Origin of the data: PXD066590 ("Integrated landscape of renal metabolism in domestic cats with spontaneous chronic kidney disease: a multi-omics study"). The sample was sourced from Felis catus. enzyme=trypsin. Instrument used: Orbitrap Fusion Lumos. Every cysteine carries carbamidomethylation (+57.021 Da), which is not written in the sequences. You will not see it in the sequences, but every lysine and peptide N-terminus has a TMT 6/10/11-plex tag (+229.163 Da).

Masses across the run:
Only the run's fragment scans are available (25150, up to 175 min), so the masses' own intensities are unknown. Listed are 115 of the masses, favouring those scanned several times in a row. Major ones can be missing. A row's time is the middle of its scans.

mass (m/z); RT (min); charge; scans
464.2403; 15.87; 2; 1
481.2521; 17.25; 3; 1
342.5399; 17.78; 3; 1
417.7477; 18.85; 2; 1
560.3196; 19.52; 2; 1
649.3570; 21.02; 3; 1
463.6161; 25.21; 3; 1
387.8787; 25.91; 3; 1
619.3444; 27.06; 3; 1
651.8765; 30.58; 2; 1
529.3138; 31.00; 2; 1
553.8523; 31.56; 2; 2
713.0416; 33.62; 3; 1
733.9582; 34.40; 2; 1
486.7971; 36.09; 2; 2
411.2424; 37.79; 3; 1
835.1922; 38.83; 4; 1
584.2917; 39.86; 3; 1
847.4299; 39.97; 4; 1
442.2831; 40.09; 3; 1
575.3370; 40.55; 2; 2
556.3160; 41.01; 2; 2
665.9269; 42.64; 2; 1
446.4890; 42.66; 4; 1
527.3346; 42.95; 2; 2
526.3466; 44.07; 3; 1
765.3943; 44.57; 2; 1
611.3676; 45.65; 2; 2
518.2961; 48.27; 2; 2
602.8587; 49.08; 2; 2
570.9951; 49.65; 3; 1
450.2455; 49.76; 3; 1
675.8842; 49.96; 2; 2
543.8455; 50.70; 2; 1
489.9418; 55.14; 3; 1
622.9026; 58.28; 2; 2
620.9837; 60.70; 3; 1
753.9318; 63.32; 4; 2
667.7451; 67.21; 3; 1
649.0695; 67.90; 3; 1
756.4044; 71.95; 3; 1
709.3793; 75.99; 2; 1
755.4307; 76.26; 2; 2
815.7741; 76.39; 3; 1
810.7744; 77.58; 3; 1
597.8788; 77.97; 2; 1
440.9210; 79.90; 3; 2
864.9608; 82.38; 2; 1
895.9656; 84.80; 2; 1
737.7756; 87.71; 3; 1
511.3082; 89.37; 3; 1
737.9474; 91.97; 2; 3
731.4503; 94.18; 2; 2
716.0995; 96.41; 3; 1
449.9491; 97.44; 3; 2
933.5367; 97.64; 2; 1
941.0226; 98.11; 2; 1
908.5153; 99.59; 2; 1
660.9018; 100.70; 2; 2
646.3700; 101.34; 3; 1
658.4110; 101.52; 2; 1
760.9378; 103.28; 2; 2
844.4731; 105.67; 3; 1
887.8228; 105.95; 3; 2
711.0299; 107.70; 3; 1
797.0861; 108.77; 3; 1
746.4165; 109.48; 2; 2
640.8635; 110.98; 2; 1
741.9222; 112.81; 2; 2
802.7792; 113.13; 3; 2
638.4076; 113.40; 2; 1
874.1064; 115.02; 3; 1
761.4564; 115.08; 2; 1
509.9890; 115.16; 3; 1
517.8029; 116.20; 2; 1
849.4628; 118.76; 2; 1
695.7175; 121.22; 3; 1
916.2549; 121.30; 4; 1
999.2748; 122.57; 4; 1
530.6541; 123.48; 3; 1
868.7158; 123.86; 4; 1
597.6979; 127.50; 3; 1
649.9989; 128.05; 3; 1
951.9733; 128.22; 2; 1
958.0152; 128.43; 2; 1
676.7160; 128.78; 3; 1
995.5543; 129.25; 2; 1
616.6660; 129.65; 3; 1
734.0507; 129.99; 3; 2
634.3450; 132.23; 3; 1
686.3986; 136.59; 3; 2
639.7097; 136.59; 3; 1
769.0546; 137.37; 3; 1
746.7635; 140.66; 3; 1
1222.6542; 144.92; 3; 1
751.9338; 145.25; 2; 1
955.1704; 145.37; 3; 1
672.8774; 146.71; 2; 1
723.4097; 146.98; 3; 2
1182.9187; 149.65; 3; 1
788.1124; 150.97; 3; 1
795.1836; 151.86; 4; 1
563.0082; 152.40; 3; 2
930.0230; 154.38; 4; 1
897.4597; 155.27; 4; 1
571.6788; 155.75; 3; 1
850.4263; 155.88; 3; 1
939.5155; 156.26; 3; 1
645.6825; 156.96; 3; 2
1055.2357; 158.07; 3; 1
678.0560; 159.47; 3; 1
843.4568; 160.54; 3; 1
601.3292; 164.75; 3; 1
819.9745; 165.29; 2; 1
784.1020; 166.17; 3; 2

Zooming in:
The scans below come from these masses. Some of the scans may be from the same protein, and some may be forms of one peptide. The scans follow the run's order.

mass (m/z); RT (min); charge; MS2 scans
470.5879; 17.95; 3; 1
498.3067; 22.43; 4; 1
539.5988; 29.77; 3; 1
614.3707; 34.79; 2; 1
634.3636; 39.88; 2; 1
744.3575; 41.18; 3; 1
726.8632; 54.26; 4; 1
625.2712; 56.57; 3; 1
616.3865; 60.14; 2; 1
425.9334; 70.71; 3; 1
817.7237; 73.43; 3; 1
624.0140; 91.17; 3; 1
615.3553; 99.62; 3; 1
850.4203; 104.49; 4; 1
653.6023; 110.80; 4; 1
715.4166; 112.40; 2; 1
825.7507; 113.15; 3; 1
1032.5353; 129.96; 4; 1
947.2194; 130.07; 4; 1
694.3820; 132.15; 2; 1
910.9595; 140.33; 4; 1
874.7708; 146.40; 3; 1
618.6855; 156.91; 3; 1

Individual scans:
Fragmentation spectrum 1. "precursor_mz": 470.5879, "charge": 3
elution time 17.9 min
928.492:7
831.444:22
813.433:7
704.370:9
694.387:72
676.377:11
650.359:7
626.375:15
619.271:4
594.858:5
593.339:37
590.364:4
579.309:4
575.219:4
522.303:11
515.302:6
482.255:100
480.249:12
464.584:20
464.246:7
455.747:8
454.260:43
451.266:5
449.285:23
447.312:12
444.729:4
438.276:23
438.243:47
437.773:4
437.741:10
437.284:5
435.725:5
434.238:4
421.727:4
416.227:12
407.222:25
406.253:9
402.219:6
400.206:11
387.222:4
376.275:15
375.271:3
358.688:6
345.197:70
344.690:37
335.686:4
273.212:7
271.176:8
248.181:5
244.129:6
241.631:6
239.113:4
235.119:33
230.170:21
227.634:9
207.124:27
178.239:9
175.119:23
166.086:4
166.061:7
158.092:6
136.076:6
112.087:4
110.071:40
Leading candidate: DHPHTAAYLR
Confidence: high
Marked peaks: {"immonium H": 110.071, "immonium R-NH3": 112.087, "immonium Y": 136.076, "y1-NH3": 158.092, "y1": 175.119, "int HP-CO": 207.124, "whole tag": 230.170, "int HP": 235.119, "int HT": 239.113, "b2(2+)": 241.631, "int TAA": 244.129, "y2-NH3": 271.176, "b1": 345.197, "b4(2+)": 358.688, "b5-H2O(2+)": 400.206, "y7-H2O(2+)": 407.222, "y7(2+)": 416.227, "y3-NH3": 434.238, "b6-H2O(2+)": 435.725, "b6(2+)": 444.729, "y3": 451.266, "a2": 454.260, "y8-H2O(2+)": 455.747, "b2-H2O": 464.246, "prec-H2O(3+)": 464.584, "b7(2+)": 480.249, "b2": 482.255, "y4": 522.303, "b3": 579.309, "y5": 593.339, "y6-H2O": 676.377, "y6": 694.387, "y7-H2O": 813.433, "y7": 831.444, "y8": 928.492}

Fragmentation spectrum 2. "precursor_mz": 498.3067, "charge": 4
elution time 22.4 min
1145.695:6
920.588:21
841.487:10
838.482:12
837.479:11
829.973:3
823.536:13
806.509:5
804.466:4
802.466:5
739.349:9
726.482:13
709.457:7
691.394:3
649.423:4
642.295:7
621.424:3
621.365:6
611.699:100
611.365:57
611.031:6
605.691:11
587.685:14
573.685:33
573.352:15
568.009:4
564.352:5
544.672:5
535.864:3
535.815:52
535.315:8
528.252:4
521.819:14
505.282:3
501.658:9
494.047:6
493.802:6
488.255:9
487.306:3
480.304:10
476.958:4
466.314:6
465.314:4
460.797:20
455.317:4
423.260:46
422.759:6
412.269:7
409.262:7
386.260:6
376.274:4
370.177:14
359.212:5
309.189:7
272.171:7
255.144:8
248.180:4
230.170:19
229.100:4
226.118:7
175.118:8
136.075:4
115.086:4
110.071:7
Leading candidate: EEKPQPPPKPR
Confidence: high
Marked peaks: {"y1": 175.118, "int PQ": 226.118, "whole tag": 230.170, "y2-NH3": 255.144, "y2": 272.171, "b1": 359.212, "y5(2+)": 412.269, "b3(2+)": 423.260, "int KP": 455.317, "y6(2+)": 460.797, "int EK": 487.306, "b2": 488.255, "prec-H2O(4+)": 493.802, "prec-NH3(4+)": 494.047, "y9(3+)": 501.658, "b5(2+)": 535.815, "y10(3+)": 544.672, "y8(2+)": 573.352, "b9(3+)": 573.685, "int PPPK": 649.423, "y4-NH3": 709.457, "y4": 726.482, "y5-NH3": 806.509, "y5": 823.536, "y6": 920.588, "y8": 1145.695}

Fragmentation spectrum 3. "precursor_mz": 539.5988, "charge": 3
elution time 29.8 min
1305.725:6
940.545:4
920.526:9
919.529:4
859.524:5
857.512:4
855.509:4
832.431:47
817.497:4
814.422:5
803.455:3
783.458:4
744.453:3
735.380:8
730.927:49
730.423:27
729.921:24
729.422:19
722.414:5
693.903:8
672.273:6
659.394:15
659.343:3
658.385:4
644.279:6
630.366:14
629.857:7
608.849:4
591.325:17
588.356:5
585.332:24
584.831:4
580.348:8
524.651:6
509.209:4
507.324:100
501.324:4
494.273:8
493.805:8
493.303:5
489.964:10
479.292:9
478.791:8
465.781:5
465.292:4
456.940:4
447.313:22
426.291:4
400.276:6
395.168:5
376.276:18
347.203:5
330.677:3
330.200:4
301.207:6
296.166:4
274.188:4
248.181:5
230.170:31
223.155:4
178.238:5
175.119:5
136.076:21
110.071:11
Leading candidate: unknown

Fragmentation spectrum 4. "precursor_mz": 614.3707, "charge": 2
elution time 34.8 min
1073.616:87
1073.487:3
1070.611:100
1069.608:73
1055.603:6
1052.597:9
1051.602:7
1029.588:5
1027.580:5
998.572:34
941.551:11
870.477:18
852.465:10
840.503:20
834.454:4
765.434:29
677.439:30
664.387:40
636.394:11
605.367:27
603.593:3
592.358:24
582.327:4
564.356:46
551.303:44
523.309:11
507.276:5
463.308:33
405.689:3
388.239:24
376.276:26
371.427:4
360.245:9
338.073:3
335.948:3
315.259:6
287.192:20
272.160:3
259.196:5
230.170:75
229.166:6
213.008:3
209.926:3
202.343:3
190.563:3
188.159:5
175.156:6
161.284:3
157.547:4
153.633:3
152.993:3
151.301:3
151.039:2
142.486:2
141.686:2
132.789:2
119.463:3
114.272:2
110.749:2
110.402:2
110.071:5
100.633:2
Leading candidate: GTYLTSK
Confidence: high
Marked peaks: {"whole tag": 230.170, "a1": 259.196, "b1": 287.192, "a2": 360.245, "y1": 376.276, "b2": 388.239, "y2": 463.308, "a3": 523.309, "b3": 551.303, "y3": 564.356, "prec-H2O(2+)": 605.367, "a4": 636.394, "b4": 664.387, "y4": 677.439, "b5": 765.434, "b6-H2O": 834.454, "y5": 840.503, "b6": 852.465, "y6": 941.551}

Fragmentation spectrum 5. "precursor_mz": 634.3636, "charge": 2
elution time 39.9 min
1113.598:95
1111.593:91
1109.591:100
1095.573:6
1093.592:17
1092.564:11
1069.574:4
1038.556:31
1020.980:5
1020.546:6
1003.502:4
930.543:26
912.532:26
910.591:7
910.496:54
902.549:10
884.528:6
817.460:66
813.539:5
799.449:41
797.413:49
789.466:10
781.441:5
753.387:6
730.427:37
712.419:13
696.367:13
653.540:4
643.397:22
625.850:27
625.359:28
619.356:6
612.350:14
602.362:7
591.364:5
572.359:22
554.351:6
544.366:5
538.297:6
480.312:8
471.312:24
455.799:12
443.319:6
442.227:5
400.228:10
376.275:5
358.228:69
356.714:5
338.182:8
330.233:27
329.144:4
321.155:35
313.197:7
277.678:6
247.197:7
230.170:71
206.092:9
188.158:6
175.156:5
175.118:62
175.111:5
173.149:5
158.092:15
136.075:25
Leading candidate: QITASSIYR
Confidence: high
Marked peaks: {"immonium Y": 136.075, "y1-NH3": 158.092, "y1": 175.118, "whole tag": 230.170, "y2-NH3": 321.155, "a1": 330.233, "y2": 338.182, "b1": 358.228, "a2": 443.319, "b2": 471.312, "y4": 538.297, "a3": 544.366, "b3-H2O": 554.351, "b3": 572.359, "prec-H2O(2+)": 625.359, "prec-NH3(2+)": 625.850, "b4": 643.397, "y6": 696.367, "b5-H2O": 712.419, "b5": 730.427, "a6": 789.466, "y7": 797.413, "b6-H2O": 799.449, "b6": 817.460, "a7": 902.549, "y8": 910.496, "b7-H2O": 912.532, "b7": 930.543}

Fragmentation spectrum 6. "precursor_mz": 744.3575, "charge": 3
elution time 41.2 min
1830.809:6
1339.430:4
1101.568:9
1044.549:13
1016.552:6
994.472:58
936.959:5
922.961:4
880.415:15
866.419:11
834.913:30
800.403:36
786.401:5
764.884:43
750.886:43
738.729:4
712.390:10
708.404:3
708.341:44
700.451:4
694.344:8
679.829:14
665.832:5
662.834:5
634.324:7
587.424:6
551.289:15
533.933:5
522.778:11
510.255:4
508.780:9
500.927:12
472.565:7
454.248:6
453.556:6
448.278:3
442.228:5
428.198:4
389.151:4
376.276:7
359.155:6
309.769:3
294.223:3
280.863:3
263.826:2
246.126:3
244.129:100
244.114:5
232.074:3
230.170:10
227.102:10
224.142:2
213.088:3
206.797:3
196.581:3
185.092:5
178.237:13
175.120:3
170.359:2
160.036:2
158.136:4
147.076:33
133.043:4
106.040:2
Leading candidate: KCCHGPCGLACLDPQ
Confidence: high
Marked peaks: {"immonium C(cam)": 133.043, "y1": 147.076, "int DP-CO": 185.092, "int DP": 213.088, "y2-NH3": 227.102, "whole tag": 230.170, "int AC": 232.074, "y2": 244.129, "y3": 359.155, "int CLD": 389.151, "int PCGL": 428.198, "b3(2+)": 454.248, "b4(2+)": 522.778, "b5(2+)": 551.289, "b1": 587.424, "b7(2+)": 679.829, "b8(2+)": 708.341, "b9(2+)": 764.884, "b10(2+)": 800.403, "b11(2+)": 880.415, "b12(2+)": 936.959, "b13(2+)": 994.472, "a4": 1016.552, "b4": 1044.549, "b5": 1101.568}

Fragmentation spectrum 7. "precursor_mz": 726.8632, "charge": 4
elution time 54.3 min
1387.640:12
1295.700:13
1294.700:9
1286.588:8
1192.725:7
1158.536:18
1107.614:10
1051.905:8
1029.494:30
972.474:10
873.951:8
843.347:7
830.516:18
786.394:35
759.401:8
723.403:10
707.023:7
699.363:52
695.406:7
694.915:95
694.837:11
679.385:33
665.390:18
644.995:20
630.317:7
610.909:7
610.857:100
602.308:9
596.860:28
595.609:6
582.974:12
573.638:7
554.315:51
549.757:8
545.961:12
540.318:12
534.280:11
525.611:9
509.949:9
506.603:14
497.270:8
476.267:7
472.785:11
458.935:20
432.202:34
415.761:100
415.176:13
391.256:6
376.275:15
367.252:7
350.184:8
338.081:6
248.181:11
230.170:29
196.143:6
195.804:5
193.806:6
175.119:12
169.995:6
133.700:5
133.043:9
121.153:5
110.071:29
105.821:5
Leading candidate: KQN[Deamidated]GGYIHCTQEGWSPAVPCR
Confidence: high
Marked peaks: {"immonium H": 110.071, "immonium C(cam)": 133.043, "y1": 175.119, "whole tag": 230.170, "y6(2+)": 350.184, "y3-NH3": 415.176, "b3(2+)": 415.761, "y3": 432.202, "b5(2+)": 472.785, "b9(3+)": 506.603, "b6(2+)": 554.315, "b11(3+)": 582.974, "y5": 602.308, "b7(2+)": 610.857, "b13(3+)": 644.995, "b8(2+)": 679.385, "y6": 699.363, "b14(3+)": 707.023, "b9(2+)": 759.401, "y7": 786.394, "b3": 830.516, "b11(2+)": 873.951, "y8": 972.474, "y9": 1029.494, "b6": 1107.614, "y10": 1158.536, "y11": 1286.588, "y12": 1387.640}

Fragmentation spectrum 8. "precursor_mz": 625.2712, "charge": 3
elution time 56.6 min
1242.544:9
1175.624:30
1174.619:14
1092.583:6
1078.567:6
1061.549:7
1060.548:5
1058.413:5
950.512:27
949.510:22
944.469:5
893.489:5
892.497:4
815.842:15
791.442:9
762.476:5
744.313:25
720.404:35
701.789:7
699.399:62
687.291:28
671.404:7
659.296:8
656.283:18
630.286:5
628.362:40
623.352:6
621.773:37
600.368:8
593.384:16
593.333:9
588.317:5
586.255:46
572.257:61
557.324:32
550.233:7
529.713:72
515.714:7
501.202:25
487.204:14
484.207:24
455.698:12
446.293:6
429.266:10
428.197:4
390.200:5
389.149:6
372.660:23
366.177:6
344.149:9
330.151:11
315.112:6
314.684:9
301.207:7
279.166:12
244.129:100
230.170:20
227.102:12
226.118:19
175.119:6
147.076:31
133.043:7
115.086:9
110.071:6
Compared with scan 6, this peptide measures about 357.26 Da lighter. Recurring here: scan 6's y1 and y2. Shifted by that mass, divided by the ion's charge: that scan's b4 to 687.291 (b3 here), b4(2+) to 344.149 (b3(2+) here), b5 to 744.313 (b4 here), b5(2+) to 372.660 (b4(2+) here), b7(2+) to 501.202 (b6(2+) here).
Leading candidate: CCHGPCGLACLDPQ
Confidence: high
Marked peaks: {"immonium H": 110.071, "immonium C(cam)": 133.043, "y1": 147.076, "y2-H2O": 226.118, "y2-NH3": 227.102, "whole tag": 230.170, "y2": 244.129, "int GPC": 315.112, "b3(2+)": 344.149, "b4(2+)": 372.660, "int CLD": 389.149, "b1": 390.200, "int PCGL": 428.197, "b6(2+)": 501.202, "b7(2+)": 529.713, "b2": 550.233, "b8(2+)": 586.255, "b9(2+)": 621.773, "a3": 659.296, "b3": 687.291, "b10(2+)": 701.789, "b4": 744.313, "b12(2+)": 815.842, "b7": 1058.413, "b9": 1242.544}

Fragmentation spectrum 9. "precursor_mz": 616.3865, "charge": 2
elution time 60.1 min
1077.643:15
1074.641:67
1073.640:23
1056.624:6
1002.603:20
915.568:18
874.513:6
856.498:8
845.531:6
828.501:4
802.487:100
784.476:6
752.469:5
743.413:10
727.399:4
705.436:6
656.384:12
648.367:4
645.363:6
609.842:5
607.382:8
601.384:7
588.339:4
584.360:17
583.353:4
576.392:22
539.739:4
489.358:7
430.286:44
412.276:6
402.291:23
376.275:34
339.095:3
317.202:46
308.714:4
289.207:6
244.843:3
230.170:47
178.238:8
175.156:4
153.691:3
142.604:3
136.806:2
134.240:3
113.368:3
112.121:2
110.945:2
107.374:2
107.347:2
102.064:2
Leading candidate: SLPESLK
Confidence: high
Marked peaks: {"whole tag": 230.170, "a1": 289.207, "b1": 317.202, "y1": 376.275, "a2": 402.291, "b2-H2O": 412.276, "b2": 430.286, "y2": 489.358, "y3": 576.392, "prec-H2O(2+)": 607.382, "b4": 656.384, "y4": 705.436, "b5": 743.413, "y5-H2O": 784.476, "y5": 802.487, "a6": 828.501, "b6": 856.498, "y6": 915.568}

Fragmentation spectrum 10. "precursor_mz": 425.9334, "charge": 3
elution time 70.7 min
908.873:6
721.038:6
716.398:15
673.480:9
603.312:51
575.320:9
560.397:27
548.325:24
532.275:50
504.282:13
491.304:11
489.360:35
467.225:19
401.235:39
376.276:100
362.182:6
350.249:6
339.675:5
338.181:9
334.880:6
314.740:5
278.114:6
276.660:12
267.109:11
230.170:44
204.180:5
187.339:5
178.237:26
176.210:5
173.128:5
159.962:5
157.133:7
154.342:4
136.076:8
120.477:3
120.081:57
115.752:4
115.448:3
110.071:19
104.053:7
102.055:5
Leading candidate: GNMALAIK
Confidence: high
Marked peaks: {"immonium M": 104.053, "whole tag": 230.170, "y1": 376.276, "b2": 401.235, "y2": 489.360, "a3": 504.282, "b3": 532.275, "y3": 560.397, "a4": 575.320, "b4": 603.312, "y4": 673.480, "b5": 716.398}

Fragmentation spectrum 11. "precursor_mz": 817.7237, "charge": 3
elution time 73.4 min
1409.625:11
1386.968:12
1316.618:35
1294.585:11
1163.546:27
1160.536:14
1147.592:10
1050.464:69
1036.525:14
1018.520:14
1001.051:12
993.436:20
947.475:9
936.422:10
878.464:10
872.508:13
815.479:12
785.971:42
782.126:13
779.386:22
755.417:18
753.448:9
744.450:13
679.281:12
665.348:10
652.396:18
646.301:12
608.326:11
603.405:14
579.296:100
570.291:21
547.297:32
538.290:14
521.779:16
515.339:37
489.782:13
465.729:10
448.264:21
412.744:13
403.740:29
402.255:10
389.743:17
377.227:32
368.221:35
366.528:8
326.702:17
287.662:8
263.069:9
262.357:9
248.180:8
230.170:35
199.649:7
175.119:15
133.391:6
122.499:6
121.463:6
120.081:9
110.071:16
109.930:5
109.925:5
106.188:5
Leading candidate: TAIHTAAM[Oxidation]DMLGGSGIESQCR
Confidence: high
Marked peaks: {"immonium H": 110.071, "y1": 175.119, "whole tag": 230.170, "int M[Oxidation]D": 263.069, "b4(2+)": 326.702, "b5-H2O(2+)": 368.221, "b5(2+)": 377.227, "b2": 402.255, "b6-H2O(2+)": 403.740, "b6(2+)": 412.744, "b7(2+)": 448.264, "b3": 515.339, "b8(2+)": 521.779, "b9-H2O(2+)": 570.291, "b9(2+)": 579.296, "b4": 652.396, "y5": 679.281, "b5": 753.448, "y8": 936.422, "y9": 993.436, "y10": 1050.464, "y11": 1163.546, "y12": 1294.585, "y13": 1409.625}

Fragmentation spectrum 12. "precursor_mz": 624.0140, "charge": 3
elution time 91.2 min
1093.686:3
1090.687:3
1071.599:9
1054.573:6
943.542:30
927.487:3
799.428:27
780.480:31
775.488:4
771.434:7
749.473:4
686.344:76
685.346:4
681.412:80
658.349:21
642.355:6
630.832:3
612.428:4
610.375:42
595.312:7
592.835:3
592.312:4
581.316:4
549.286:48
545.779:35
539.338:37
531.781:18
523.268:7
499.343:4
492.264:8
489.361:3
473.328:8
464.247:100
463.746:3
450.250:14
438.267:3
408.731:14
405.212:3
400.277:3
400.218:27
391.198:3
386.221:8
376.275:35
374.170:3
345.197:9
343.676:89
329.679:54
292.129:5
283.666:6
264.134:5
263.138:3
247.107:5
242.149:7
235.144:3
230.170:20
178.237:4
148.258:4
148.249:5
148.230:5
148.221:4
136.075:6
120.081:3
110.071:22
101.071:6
Leading candidate: DFGHIQYVAAYK
Confidence: high
Marked peaks: {"immonium Q": 101.071, "immonium H": 110.071, "immonium F": 120.081, "immonium Y": 136.075, "whole tag": 230.170, "int YV-CO": 235.144, "int IQ": 242.149, "int YV": 263.138, "int QY-CO": 264.134, "int QY": 292.129, "b4(2+)": 343.676, "b1": 345.197, "y1": 376.275, "int QYV": 391.198, "b5(2+)": 400.218, "int IQY": 405.212, "b6(2+)": 464.247, "b2": 492.264, "y2": 539.338, "b7(2+)": 545.779, "b3": 549.286, "b8(2+)": 595.312, "y3": 610.375, "b9(2+)": 630.832, "a4": 658.349, "y4": 681.412, "b4": 686.344, "a5": 771.434, "y5": 780.480, "b5": 799.428, "b6": 927.487, "y6": 943.542, "y7-NH3": 1054.573, "y7": 1071.599}

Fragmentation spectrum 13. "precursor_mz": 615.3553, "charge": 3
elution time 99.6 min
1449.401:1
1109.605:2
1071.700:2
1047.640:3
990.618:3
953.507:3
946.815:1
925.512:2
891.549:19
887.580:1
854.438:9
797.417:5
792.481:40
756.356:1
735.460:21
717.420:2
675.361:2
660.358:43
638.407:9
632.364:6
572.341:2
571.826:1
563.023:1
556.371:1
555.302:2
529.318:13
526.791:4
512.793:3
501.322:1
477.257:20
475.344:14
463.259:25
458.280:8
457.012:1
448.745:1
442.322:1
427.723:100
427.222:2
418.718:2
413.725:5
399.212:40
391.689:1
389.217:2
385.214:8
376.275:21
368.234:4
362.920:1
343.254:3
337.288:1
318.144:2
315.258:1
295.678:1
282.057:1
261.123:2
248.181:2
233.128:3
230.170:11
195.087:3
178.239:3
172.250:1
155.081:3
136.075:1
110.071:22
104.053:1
Leading candidate: IDAMHGVVGPYVK
Confidence: high
Marked peaks: {"immonium M": 104.053, "immonium H": 110.071, "immonium Y": 136.075, "int GP": 155.081, "int HG": 195.087, "whole tag": 230.170, "int PY-CO": 233.128, "int PY": 261.123, "a1": 315.258, "int GPY": 318.144, "b1": 343.254, "y4(2+)": 368.234, "y1": 376.275, "b5(2+)": 399.212, "b6-H2O(2+)": 418.718, "b6(2+)": 427.723, "b2": 458.280, "y2": 475.344, "b7(2+)": 477.257, "a3": 501.322, "b8(2+)": 526.791, "b3": 529.318, "b9(2+)": 555.302, "a4": 632.364, "y3": 638.407, "b4": 660.358, "y4": 735.460, "y5": 792.481, "b5": 797.417, "b6": 854.438, "y6": 891.549, "a7": 925.512, "b7": 953.507, "y7": 990.618, "y8": 1047.640, "b9": 1109.605}

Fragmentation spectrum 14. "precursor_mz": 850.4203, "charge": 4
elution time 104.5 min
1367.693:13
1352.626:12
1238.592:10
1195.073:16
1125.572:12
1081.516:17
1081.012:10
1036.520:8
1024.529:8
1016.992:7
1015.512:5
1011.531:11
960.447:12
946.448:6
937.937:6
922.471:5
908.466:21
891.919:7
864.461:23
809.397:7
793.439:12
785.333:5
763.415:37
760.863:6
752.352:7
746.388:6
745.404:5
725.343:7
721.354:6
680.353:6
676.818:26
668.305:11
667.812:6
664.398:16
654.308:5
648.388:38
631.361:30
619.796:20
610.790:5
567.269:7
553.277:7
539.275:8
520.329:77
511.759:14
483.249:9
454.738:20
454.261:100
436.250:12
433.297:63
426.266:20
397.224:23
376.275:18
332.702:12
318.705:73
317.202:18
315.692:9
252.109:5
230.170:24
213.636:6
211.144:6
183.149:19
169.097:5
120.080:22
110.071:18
Leading candidate: SHPIEDGGTDNPAFNHIELNFTDQSGK
Confidence: high
Marked peaks: {"immonium H": 110.071, "immonium F": 120.080, "int PA": 169.097, "int PI-CO": 183.149, "int PI": 211.144, "whole tag": 230.170, "int NH": 252.109, "y4-H2O(2+)": 315.692, "b1": 317.202, "b4(2+)": 332.702, "y1": 376.275, "b5(2+)": 397.224, "a2": 426.266, "y2": 433.297, "b2-H2O": 436.250, "b2": 454.261, "b6(2+)": 454.738, "b7(2+)": 483.249, "b8(2+)": 511.759, "y3": 520.329, "b9-H2O(2+)": 553.277, "int PAFNH": 567.269, "b10-H2O(2+)": 610.790, "b10(2+)": 619.796, "y4-NH3": 631.361, "y4": 648.388, "b4": 664.398, "b11-H2O(2+)": 667.812, "b11-NH3(2+)": 668.305, "b11(2+)": 676.818, "int PAFNHI": 680.353, "b12(2+)": 725.343, "y5-H2O": 745.404, "y5-NH3": 746.388, "b13-NH3(2+)": 752.352, "b13(2+)": 760.863, "y5": 763.415, "b5": 793.439, "y6": 864.461, "b6": 908.466, "b24(3+)": 960.447, "y7": 1011.531, "y16-NH3(2+)": 1015.512, "b18(2+)": 1081.012, "b18(2+) 13C": 1081.516, "y8": 1125.572, "b10": 1238.592, "b11": 1352.626, "y10": 1367.693}

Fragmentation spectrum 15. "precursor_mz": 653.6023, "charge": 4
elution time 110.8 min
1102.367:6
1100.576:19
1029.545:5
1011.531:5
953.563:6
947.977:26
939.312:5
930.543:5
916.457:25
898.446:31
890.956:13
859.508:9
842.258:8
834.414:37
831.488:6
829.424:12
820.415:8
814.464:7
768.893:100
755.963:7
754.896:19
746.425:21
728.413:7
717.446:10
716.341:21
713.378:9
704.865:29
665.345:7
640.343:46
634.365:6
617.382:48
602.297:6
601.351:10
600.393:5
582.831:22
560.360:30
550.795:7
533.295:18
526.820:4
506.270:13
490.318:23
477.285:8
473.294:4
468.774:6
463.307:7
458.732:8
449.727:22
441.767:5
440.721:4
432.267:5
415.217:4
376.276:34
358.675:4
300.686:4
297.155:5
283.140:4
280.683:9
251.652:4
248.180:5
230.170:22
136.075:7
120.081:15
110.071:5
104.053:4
Leading candidate: MSMKEVDEQMLNVQNK
Confidence: high
Marked peaks: {"immonium M": 104.053, "whole tag": 230.170, "y1": 376.276, "b4(2+)": 468.774, "y2-NH3": 473.294, "y2": 490.318, "b5(2+)": 533.295, "b6(2+)": 582.831, "y3-NH3": 601.351, "b7(2+)": 640.343, "b8(2+)": 704.865, "y4": 717.446, "b9(2+)": 768.893, "y5-NH3": 814.464, "y12-H2O(2+)": 829.424, "y5": 831.488, "b10(2+)": 834.414, "b11(2+)": 890.956, "b12(2+)": 947.977}

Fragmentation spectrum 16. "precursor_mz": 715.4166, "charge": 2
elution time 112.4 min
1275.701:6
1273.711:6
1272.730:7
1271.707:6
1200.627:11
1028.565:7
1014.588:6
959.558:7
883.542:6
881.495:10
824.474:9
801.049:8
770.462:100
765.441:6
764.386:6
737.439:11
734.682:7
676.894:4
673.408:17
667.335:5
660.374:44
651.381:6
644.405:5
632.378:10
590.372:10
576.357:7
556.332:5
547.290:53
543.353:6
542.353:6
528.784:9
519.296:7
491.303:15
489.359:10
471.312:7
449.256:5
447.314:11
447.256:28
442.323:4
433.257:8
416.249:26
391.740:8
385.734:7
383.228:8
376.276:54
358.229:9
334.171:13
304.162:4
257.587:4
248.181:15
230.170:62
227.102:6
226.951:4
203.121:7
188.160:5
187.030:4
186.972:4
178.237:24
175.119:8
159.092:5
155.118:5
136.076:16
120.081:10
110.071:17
Leading candidate: WMIPPEAK
Confidence: high
Marked peaks: {"immonium W": 159.092, "int PE": 227.102, "whole tag": 230.170, "y1": 376.276, "y5(2+)": 385.734, "b1": 416.249, "y2": 447.314, "a2": 519.296, "b2": 547.290, "y3": 576.357, "a3": 632.378, "b3": 660.374, "y4": 673.408, "y5": 770.462, "y6": 883.542, "y7": 1014.588}

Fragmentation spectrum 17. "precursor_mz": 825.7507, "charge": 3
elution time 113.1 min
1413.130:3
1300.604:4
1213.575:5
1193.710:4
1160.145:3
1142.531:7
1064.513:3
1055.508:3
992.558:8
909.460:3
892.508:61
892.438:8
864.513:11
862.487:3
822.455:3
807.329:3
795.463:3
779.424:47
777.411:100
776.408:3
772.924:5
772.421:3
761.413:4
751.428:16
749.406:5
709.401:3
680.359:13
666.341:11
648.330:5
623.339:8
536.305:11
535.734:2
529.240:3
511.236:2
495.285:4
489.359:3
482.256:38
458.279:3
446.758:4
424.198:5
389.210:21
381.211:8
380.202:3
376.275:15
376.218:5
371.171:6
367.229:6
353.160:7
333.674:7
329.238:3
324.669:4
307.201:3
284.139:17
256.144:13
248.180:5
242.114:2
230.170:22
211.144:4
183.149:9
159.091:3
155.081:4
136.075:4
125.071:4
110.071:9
Leading candidate: HDPSLLPWSASYDPGSCK
Confidence: high
Marked peaks: {"immonium H": 110.071, "immonium Y": 136.075, "int PG": 155.081, "immonium W": 159.091, "int LP-CO": 183.149, "int LP": 211.144, "whole tag": 230.170, "int PGS": 242.114, "int PW-CO": 256.144, "int PW": 284.139, "b4-H2O(2+)": 324.669, "b4(2+)": 333.674, "int PWS-H2O": 353.160, "b1": 367.229, "int PWS": 371.171, "y1": 376.275, "y5-H2O(2+)": 380.202, "b5-H2O(2+)": 381.211, "y5(2+)": 389.210, "b6(2+)": 446.758, "b2": 482.256, "b7(2+)": 495.285, "int PWSAS": 529.240, "y2": 536.305, "y3": 623.339, "b4-H2O": 648.330, "b4": 666.341, "y4": 680.359, "a5": 751.428, "b5-H2O": 761.413, "y5": 777.411, "b5": 779.424, "a6": 864.513, "y6": 892.438, "b6": 892.508, "y7": 1055.508, "y8": 1142.531, "y9": 1213.575, "y10": 1300.604}

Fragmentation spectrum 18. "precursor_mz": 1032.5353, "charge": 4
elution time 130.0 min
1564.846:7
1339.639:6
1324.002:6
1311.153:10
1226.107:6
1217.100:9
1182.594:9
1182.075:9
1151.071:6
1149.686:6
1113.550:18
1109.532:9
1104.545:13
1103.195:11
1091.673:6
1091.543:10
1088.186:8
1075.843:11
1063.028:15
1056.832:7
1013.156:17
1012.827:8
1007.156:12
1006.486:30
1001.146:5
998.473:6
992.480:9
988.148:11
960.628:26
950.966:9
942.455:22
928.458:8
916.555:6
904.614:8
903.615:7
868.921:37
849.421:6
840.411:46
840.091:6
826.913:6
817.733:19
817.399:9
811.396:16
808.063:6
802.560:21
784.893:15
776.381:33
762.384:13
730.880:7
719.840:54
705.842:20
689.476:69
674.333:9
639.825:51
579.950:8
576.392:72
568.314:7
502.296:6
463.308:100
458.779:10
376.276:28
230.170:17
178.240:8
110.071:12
Leading candidate: KEAESCDCLQGFQLTHSLGGGTGSGMGTLLISK
Confidence: high
Marked peaks: {"immonium H": 110.071, "whole tag": 230.170, "y1": 376.276, "b4(2+)": 458.779, "y2": 463.308, "b5(2+)": 502.296, "y3": 576.392, "b7(2+)": 639.825, "y4": 689.476, "b8(2+)": 719.840, "b9(2+)": 776.381, "y5": 802.560, "b17(3+)": 817.399, "b17(3+) 13C": 817.733, "b10(2+)": 840.411, "b11(2+)": 868.921, "y6": 903.615, "y6 13C": 904.614, "b4": 916.555, "b12(2+)": 942.455, "y7": 960.628, "b13(2+)": 1006.486, "b25(3+)": 1012.827, "b25(3+) 13C": 1013.156, "b14(2+)": 1063.028, "y8": 1091.673, "b15-H2O(2+)": 1104.545, "b15(2+)": 1113.550, "b16(2+)": 1182.075, "y15": 1564.846}

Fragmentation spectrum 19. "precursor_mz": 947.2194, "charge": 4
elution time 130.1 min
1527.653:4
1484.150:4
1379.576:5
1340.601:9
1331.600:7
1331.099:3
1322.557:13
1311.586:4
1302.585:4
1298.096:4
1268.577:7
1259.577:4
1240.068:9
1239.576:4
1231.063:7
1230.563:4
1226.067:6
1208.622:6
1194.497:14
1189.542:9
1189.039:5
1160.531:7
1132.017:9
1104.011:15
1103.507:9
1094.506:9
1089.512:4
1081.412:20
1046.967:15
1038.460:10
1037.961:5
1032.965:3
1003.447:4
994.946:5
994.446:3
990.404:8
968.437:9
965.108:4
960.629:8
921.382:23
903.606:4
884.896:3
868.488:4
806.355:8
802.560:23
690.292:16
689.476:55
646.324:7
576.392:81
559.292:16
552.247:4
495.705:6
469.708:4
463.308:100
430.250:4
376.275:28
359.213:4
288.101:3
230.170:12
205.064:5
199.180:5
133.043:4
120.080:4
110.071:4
Relative to scan 18, the neutral mass is about 341.26 Da lighter. Recurring here: that scan's y1, y2, y3, y4, y5, y6 and y7.
Leading candidate: EAESCDCLQGFQLTHSLGGGTGSGM[Oxidation]GTLLISK
Confidence: high
Marked peaks: {"immonium H": 110.071, "immonium F": 120.080, "immonium C(cam)": 133.043, "int GM[Oxidation]": 205.064, "whole tag": 230.170, "b1": 359.213, "y1": 376.275, "b2": 430.250, "y2": 463.308, "b3": 559.292, "y3": 576.392, "b4": 646.324, "y4": 689.476, "y5": 802.560, "b5": 806.355, "y6": 903.606, "b6": 921.382, "y7": 960.629, "b15-H2O(2+)": 994.446, "b15-NH3(2+)": 994.946, "b15(2+)": 1003.447, "b16-H2O(2+)": 1037.961, "b16-NH3(2+)": 1038.460, "b16(2+)": 1046.967, "b7": 1081.412, "b17-H2O(2+)": 1094.506, "b17(2+)": 1103.507, "b17(2+) 13C": 1104.011, "b18(2+)": 1132.017, "b19(2+)": 1160.531, "b20(2+)": 1189.039, "b20(2+) 13C": 1189.542, "b8": 1194.497, "b21-H2O(2+)": 1230.563, "b21-H2O(2+) 13C": 1231.063, "b21(2+)": 1239.576, "b21(2+) 13C": 1240.068, "b23-H2O(2+)": 1302.585, "b23(2+)": 1311.586, "b9": 1322.557, "b24-H2O(2+)": 1331.099, "b24-NH3(2+)": 1331.600, "b10": 1379.576, "b27-NH3(2+)": 1484.150}

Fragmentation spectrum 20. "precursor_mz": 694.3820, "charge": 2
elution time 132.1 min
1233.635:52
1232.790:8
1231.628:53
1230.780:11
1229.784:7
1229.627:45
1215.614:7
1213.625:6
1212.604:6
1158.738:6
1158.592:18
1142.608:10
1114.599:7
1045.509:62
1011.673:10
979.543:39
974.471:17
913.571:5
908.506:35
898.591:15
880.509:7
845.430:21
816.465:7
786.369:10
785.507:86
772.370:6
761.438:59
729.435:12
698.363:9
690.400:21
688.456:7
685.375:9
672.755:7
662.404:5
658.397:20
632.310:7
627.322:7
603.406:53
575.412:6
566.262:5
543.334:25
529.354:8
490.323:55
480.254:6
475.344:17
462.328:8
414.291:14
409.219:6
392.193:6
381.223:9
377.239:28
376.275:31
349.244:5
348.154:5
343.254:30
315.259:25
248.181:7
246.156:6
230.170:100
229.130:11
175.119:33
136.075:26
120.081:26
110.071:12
Leading candidate: IAEFAFAYAR
Confidence: high
Marked peaks: {"immonium F": 120.081, "immonium Y": 136.075, "y1": 175.119, "y2-NH3": 229.130, "whole tag": 230.170, "y2": 246.156, "a1": 315.259, "b1": 343.254, "int AEF": 348.154, "y3-NH3": 392.193, "y3": 409.219, "b2": 414.291, "y4": 480.254, "b3": 543.334, "y5": 627.322, "a4": 662.404, "prec-H2O(2+)": 685.375, "b4": 690.400, "y6": 698.363, "b5": 761.438, "y7": 845.430, "a6": 880.509, "b6": 908.506, "y8": 974.471, "b7": 979.543, "y9": 1045.509, "b8": 1142.608}
Likely co-fragmented peptide: FIIPNVVK [z=2] - y1 376.275, y2 475.344, b2 490.323, b3 603.406, y4 688.456, y5 785.507, y6 898.591, b6 913.571, y7 1011.673

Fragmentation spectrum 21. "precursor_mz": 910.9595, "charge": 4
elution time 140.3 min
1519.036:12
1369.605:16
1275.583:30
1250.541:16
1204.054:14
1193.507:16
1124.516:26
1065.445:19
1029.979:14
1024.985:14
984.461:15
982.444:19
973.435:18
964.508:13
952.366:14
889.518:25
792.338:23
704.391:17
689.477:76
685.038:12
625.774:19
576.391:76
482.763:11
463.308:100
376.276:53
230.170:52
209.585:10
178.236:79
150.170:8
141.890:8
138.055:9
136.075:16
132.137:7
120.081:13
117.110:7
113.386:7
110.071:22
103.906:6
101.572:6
Relative to scan 18, this peptide measures about 486.30 Da lighter. Shared peaks include scan 18's y1, y2, y3 and y4.
Leading candidate: AESCDCLQGFQLTHSLGGGTGSGMGTLLISK
Confidence: fairly high
Marked peaks: {"immonium H": 110.071, "immonium F": 120.081, "whole tag": 230.170, "y1": 376.276, "y2": 463.308, "y3": 576.391, "y4": 689.477, "b5": 792.338, "b6": 952.366, "b15-H2O(2+)": 973.435, "b15(2+)": 982.444, "b16-H2O(2+)": 1029.979, "b7": 1065.445, "b19(2+)": 1124.516, "b8": 1193.507, "b9": 1250.541, "b23(2+)": 1275.583, "b25(2+)": 1369.605}

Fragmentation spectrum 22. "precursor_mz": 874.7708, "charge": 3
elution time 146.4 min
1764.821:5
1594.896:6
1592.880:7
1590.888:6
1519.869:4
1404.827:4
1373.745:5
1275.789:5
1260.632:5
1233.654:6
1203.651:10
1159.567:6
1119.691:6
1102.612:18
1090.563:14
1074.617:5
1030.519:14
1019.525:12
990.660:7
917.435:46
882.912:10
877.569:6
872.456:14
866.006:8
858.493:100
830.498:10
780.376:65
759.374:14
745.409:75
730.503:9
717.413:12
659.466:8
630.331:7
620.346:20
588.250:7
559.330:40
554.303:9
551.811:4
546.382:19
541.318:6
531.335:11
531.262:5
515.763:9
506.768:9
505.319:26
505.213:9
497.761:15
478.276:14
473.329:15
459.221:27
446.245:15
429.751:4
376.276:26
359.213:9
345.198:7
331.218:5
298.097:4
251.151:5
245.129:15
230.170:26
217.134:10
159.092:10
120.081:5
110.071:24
Leading candidate: ESIWLPFMETELHCDEK
Confidence: high
Marked peaks: {"immonium H": 110.071, "immonium F": 120.081, "immonium W": 159.092, "int PF-CO": 217.134, "whole tag": 230.170, "int PF": 245.129, "int LH": 251.151, "int HC": 298.097, "a1": 331.218, "b1": 359.213, "y1": 376.276, "b2": 446.245, "y5(2+)": 459.221, "int PFME": 505.213, "y2": 505.319, "y6(2+)": 515.763, "a3": 531.335, "b3-H2O": 541.318, "b3": 559.330, "y3": 620.346, "a4": 717.413, "b4": 745.409, "y4": 780.376, "a5": 830.498, "b5": 858.493, "y12(2+)": 882.912, "y5": 917.435, "y6": 1030.519, "a7": 1074.617, "b7": 1102.612, "y7": 1159.567, "b8": 1233.654, "y12": 1764.821}

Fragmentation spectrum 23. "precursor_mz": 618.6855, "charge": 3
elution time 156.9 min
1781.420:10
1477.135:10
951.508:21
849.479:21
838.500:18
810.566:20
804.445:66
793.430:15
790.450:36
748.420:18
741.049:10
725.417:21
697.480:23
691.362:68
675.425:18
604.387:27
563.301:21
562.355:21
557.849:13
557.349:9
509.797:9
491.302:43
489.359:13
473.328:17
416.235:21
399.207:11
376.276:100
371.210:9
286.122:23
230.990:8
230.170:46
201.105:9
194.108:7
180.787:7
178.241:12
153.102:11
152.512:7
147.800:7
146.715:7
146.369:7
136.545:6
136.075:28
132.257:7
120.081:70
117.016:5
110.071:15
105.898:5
Leading candidate: GEFQLFLDALDK
Confidence: high
Marked peaks: {"immonium F": 120.081, "whole tag": 230.170, "y1": 376.276, "b2": 416.235, "y2": 491.302, "b3": 563.301, "y3": 604.387, "y4": 675.425, "b4": 691.362, "y5": 790.450, "b5": 804.445, "b6": 951.508}

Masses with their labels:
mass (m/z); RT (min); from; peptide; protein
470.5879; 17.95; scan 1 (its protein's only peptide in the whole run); DHPHTAAYLR; PTRHD1 (rests on one peptide)
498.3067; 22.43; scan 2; EEKPQPPPKPR; HSDL2
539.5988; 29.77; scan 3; not assigned; -
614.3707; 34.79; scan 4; GTYLTSK; HSDL2
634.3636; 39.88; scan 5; QITASSIYR; MFGE8
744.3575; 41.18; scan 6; KCCHGPCGLACLDPQ; PI3
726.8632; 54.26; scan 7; KQN[Deamidated]GGYIHCTQEGWSPAVPCR; Sushi domain-containing protein (A0ABI7ZLC8)
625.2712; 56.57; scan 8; CCHGPCGLACLDPQ; PI3
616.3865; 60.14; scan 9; SLPESLK; GLYAT
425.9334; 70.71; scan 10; GNMALAIK; HSDL2
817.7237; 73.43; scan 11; TAIHTAAM[Oxidation]DMLGGSGIESQCR; HSDL2
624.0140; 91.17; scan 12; DFGHIQYVAAYK; MFGE8
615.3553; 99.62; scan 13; IDAMHGVVGPYVK; PGM1
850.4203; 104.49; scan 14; SHPIEDGGTDNPAFNHIELNFTDQSGK; SLC5A8
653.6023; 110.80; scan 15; MSMKEVDEQMLNVQNK; TUBB4B
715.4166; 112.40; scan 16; WMIPPEAK; IDH3A
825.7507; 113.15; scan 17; HDPSLLPWSASYDPGSCK; CA3
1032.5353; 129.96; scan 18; KEAESCDCLQGFQLTHSLGGGTGSGMGTLLISK; TUBB4B
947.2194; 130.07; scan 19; EAESCDCLQGFQLTHSLGGGTGSGM[Oxidation]GTLLISK; TUBB4B
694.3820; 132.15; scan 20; IAEFAFAYAR; IDH3A
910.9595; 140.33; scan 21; AESCDCLQGFQLTHSLGGGTGSGMGTLLISK; TUBB4B
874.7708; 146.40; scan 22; ESIWLPFMETELHCDEK; RBBP9
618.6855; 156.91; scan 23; GEFQLFLDALDK; CA3

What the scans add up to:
- Scans 2, 4, 10 and 11: 4 peptides of Hydroxysteroid dehydrogenase-like protein 2 (HSDL2, A0ABI7WY11). These scans cover residues 128-134, 199-219, 296-306 and 399-406 of its 418 residues.
- Scans 5 and 12: 2 peptides of Milk fat globule EGF and factor V/VIII domain containing (MFGE8, A0ABI7YUF9). These scans cover residues 280-288 and 344-355 of its 422 residues.
- Scans 6 and 8: 2 peptides of Peptidase inhibitor 3 (PI3, A0ABI7Y5Y4). These scans cover residues 222-236 of its 236 residues.
- Scans 15, 18, 19 and 21: 4 peptides of Tubulin beta chain (TUBB4B, A0ABI8AL25). These scans cover residues 122-154 and 321-336 of its 445 residues.
- Scans 16 and 20: 2 peptides of Isocitrate dehydrogenase [NAD] subunit, mitochondrial (IDH3A, A0ABI7Z6N7). These scans cover residues 78-85 and 179-188 of its 398 residues.
- Scans 17 and 23: 2 peptides of Carbonic anhydrase (CA3, A0ABI7XYG0). These scans cover residues 40-57 and 154-165 of its 260 residues.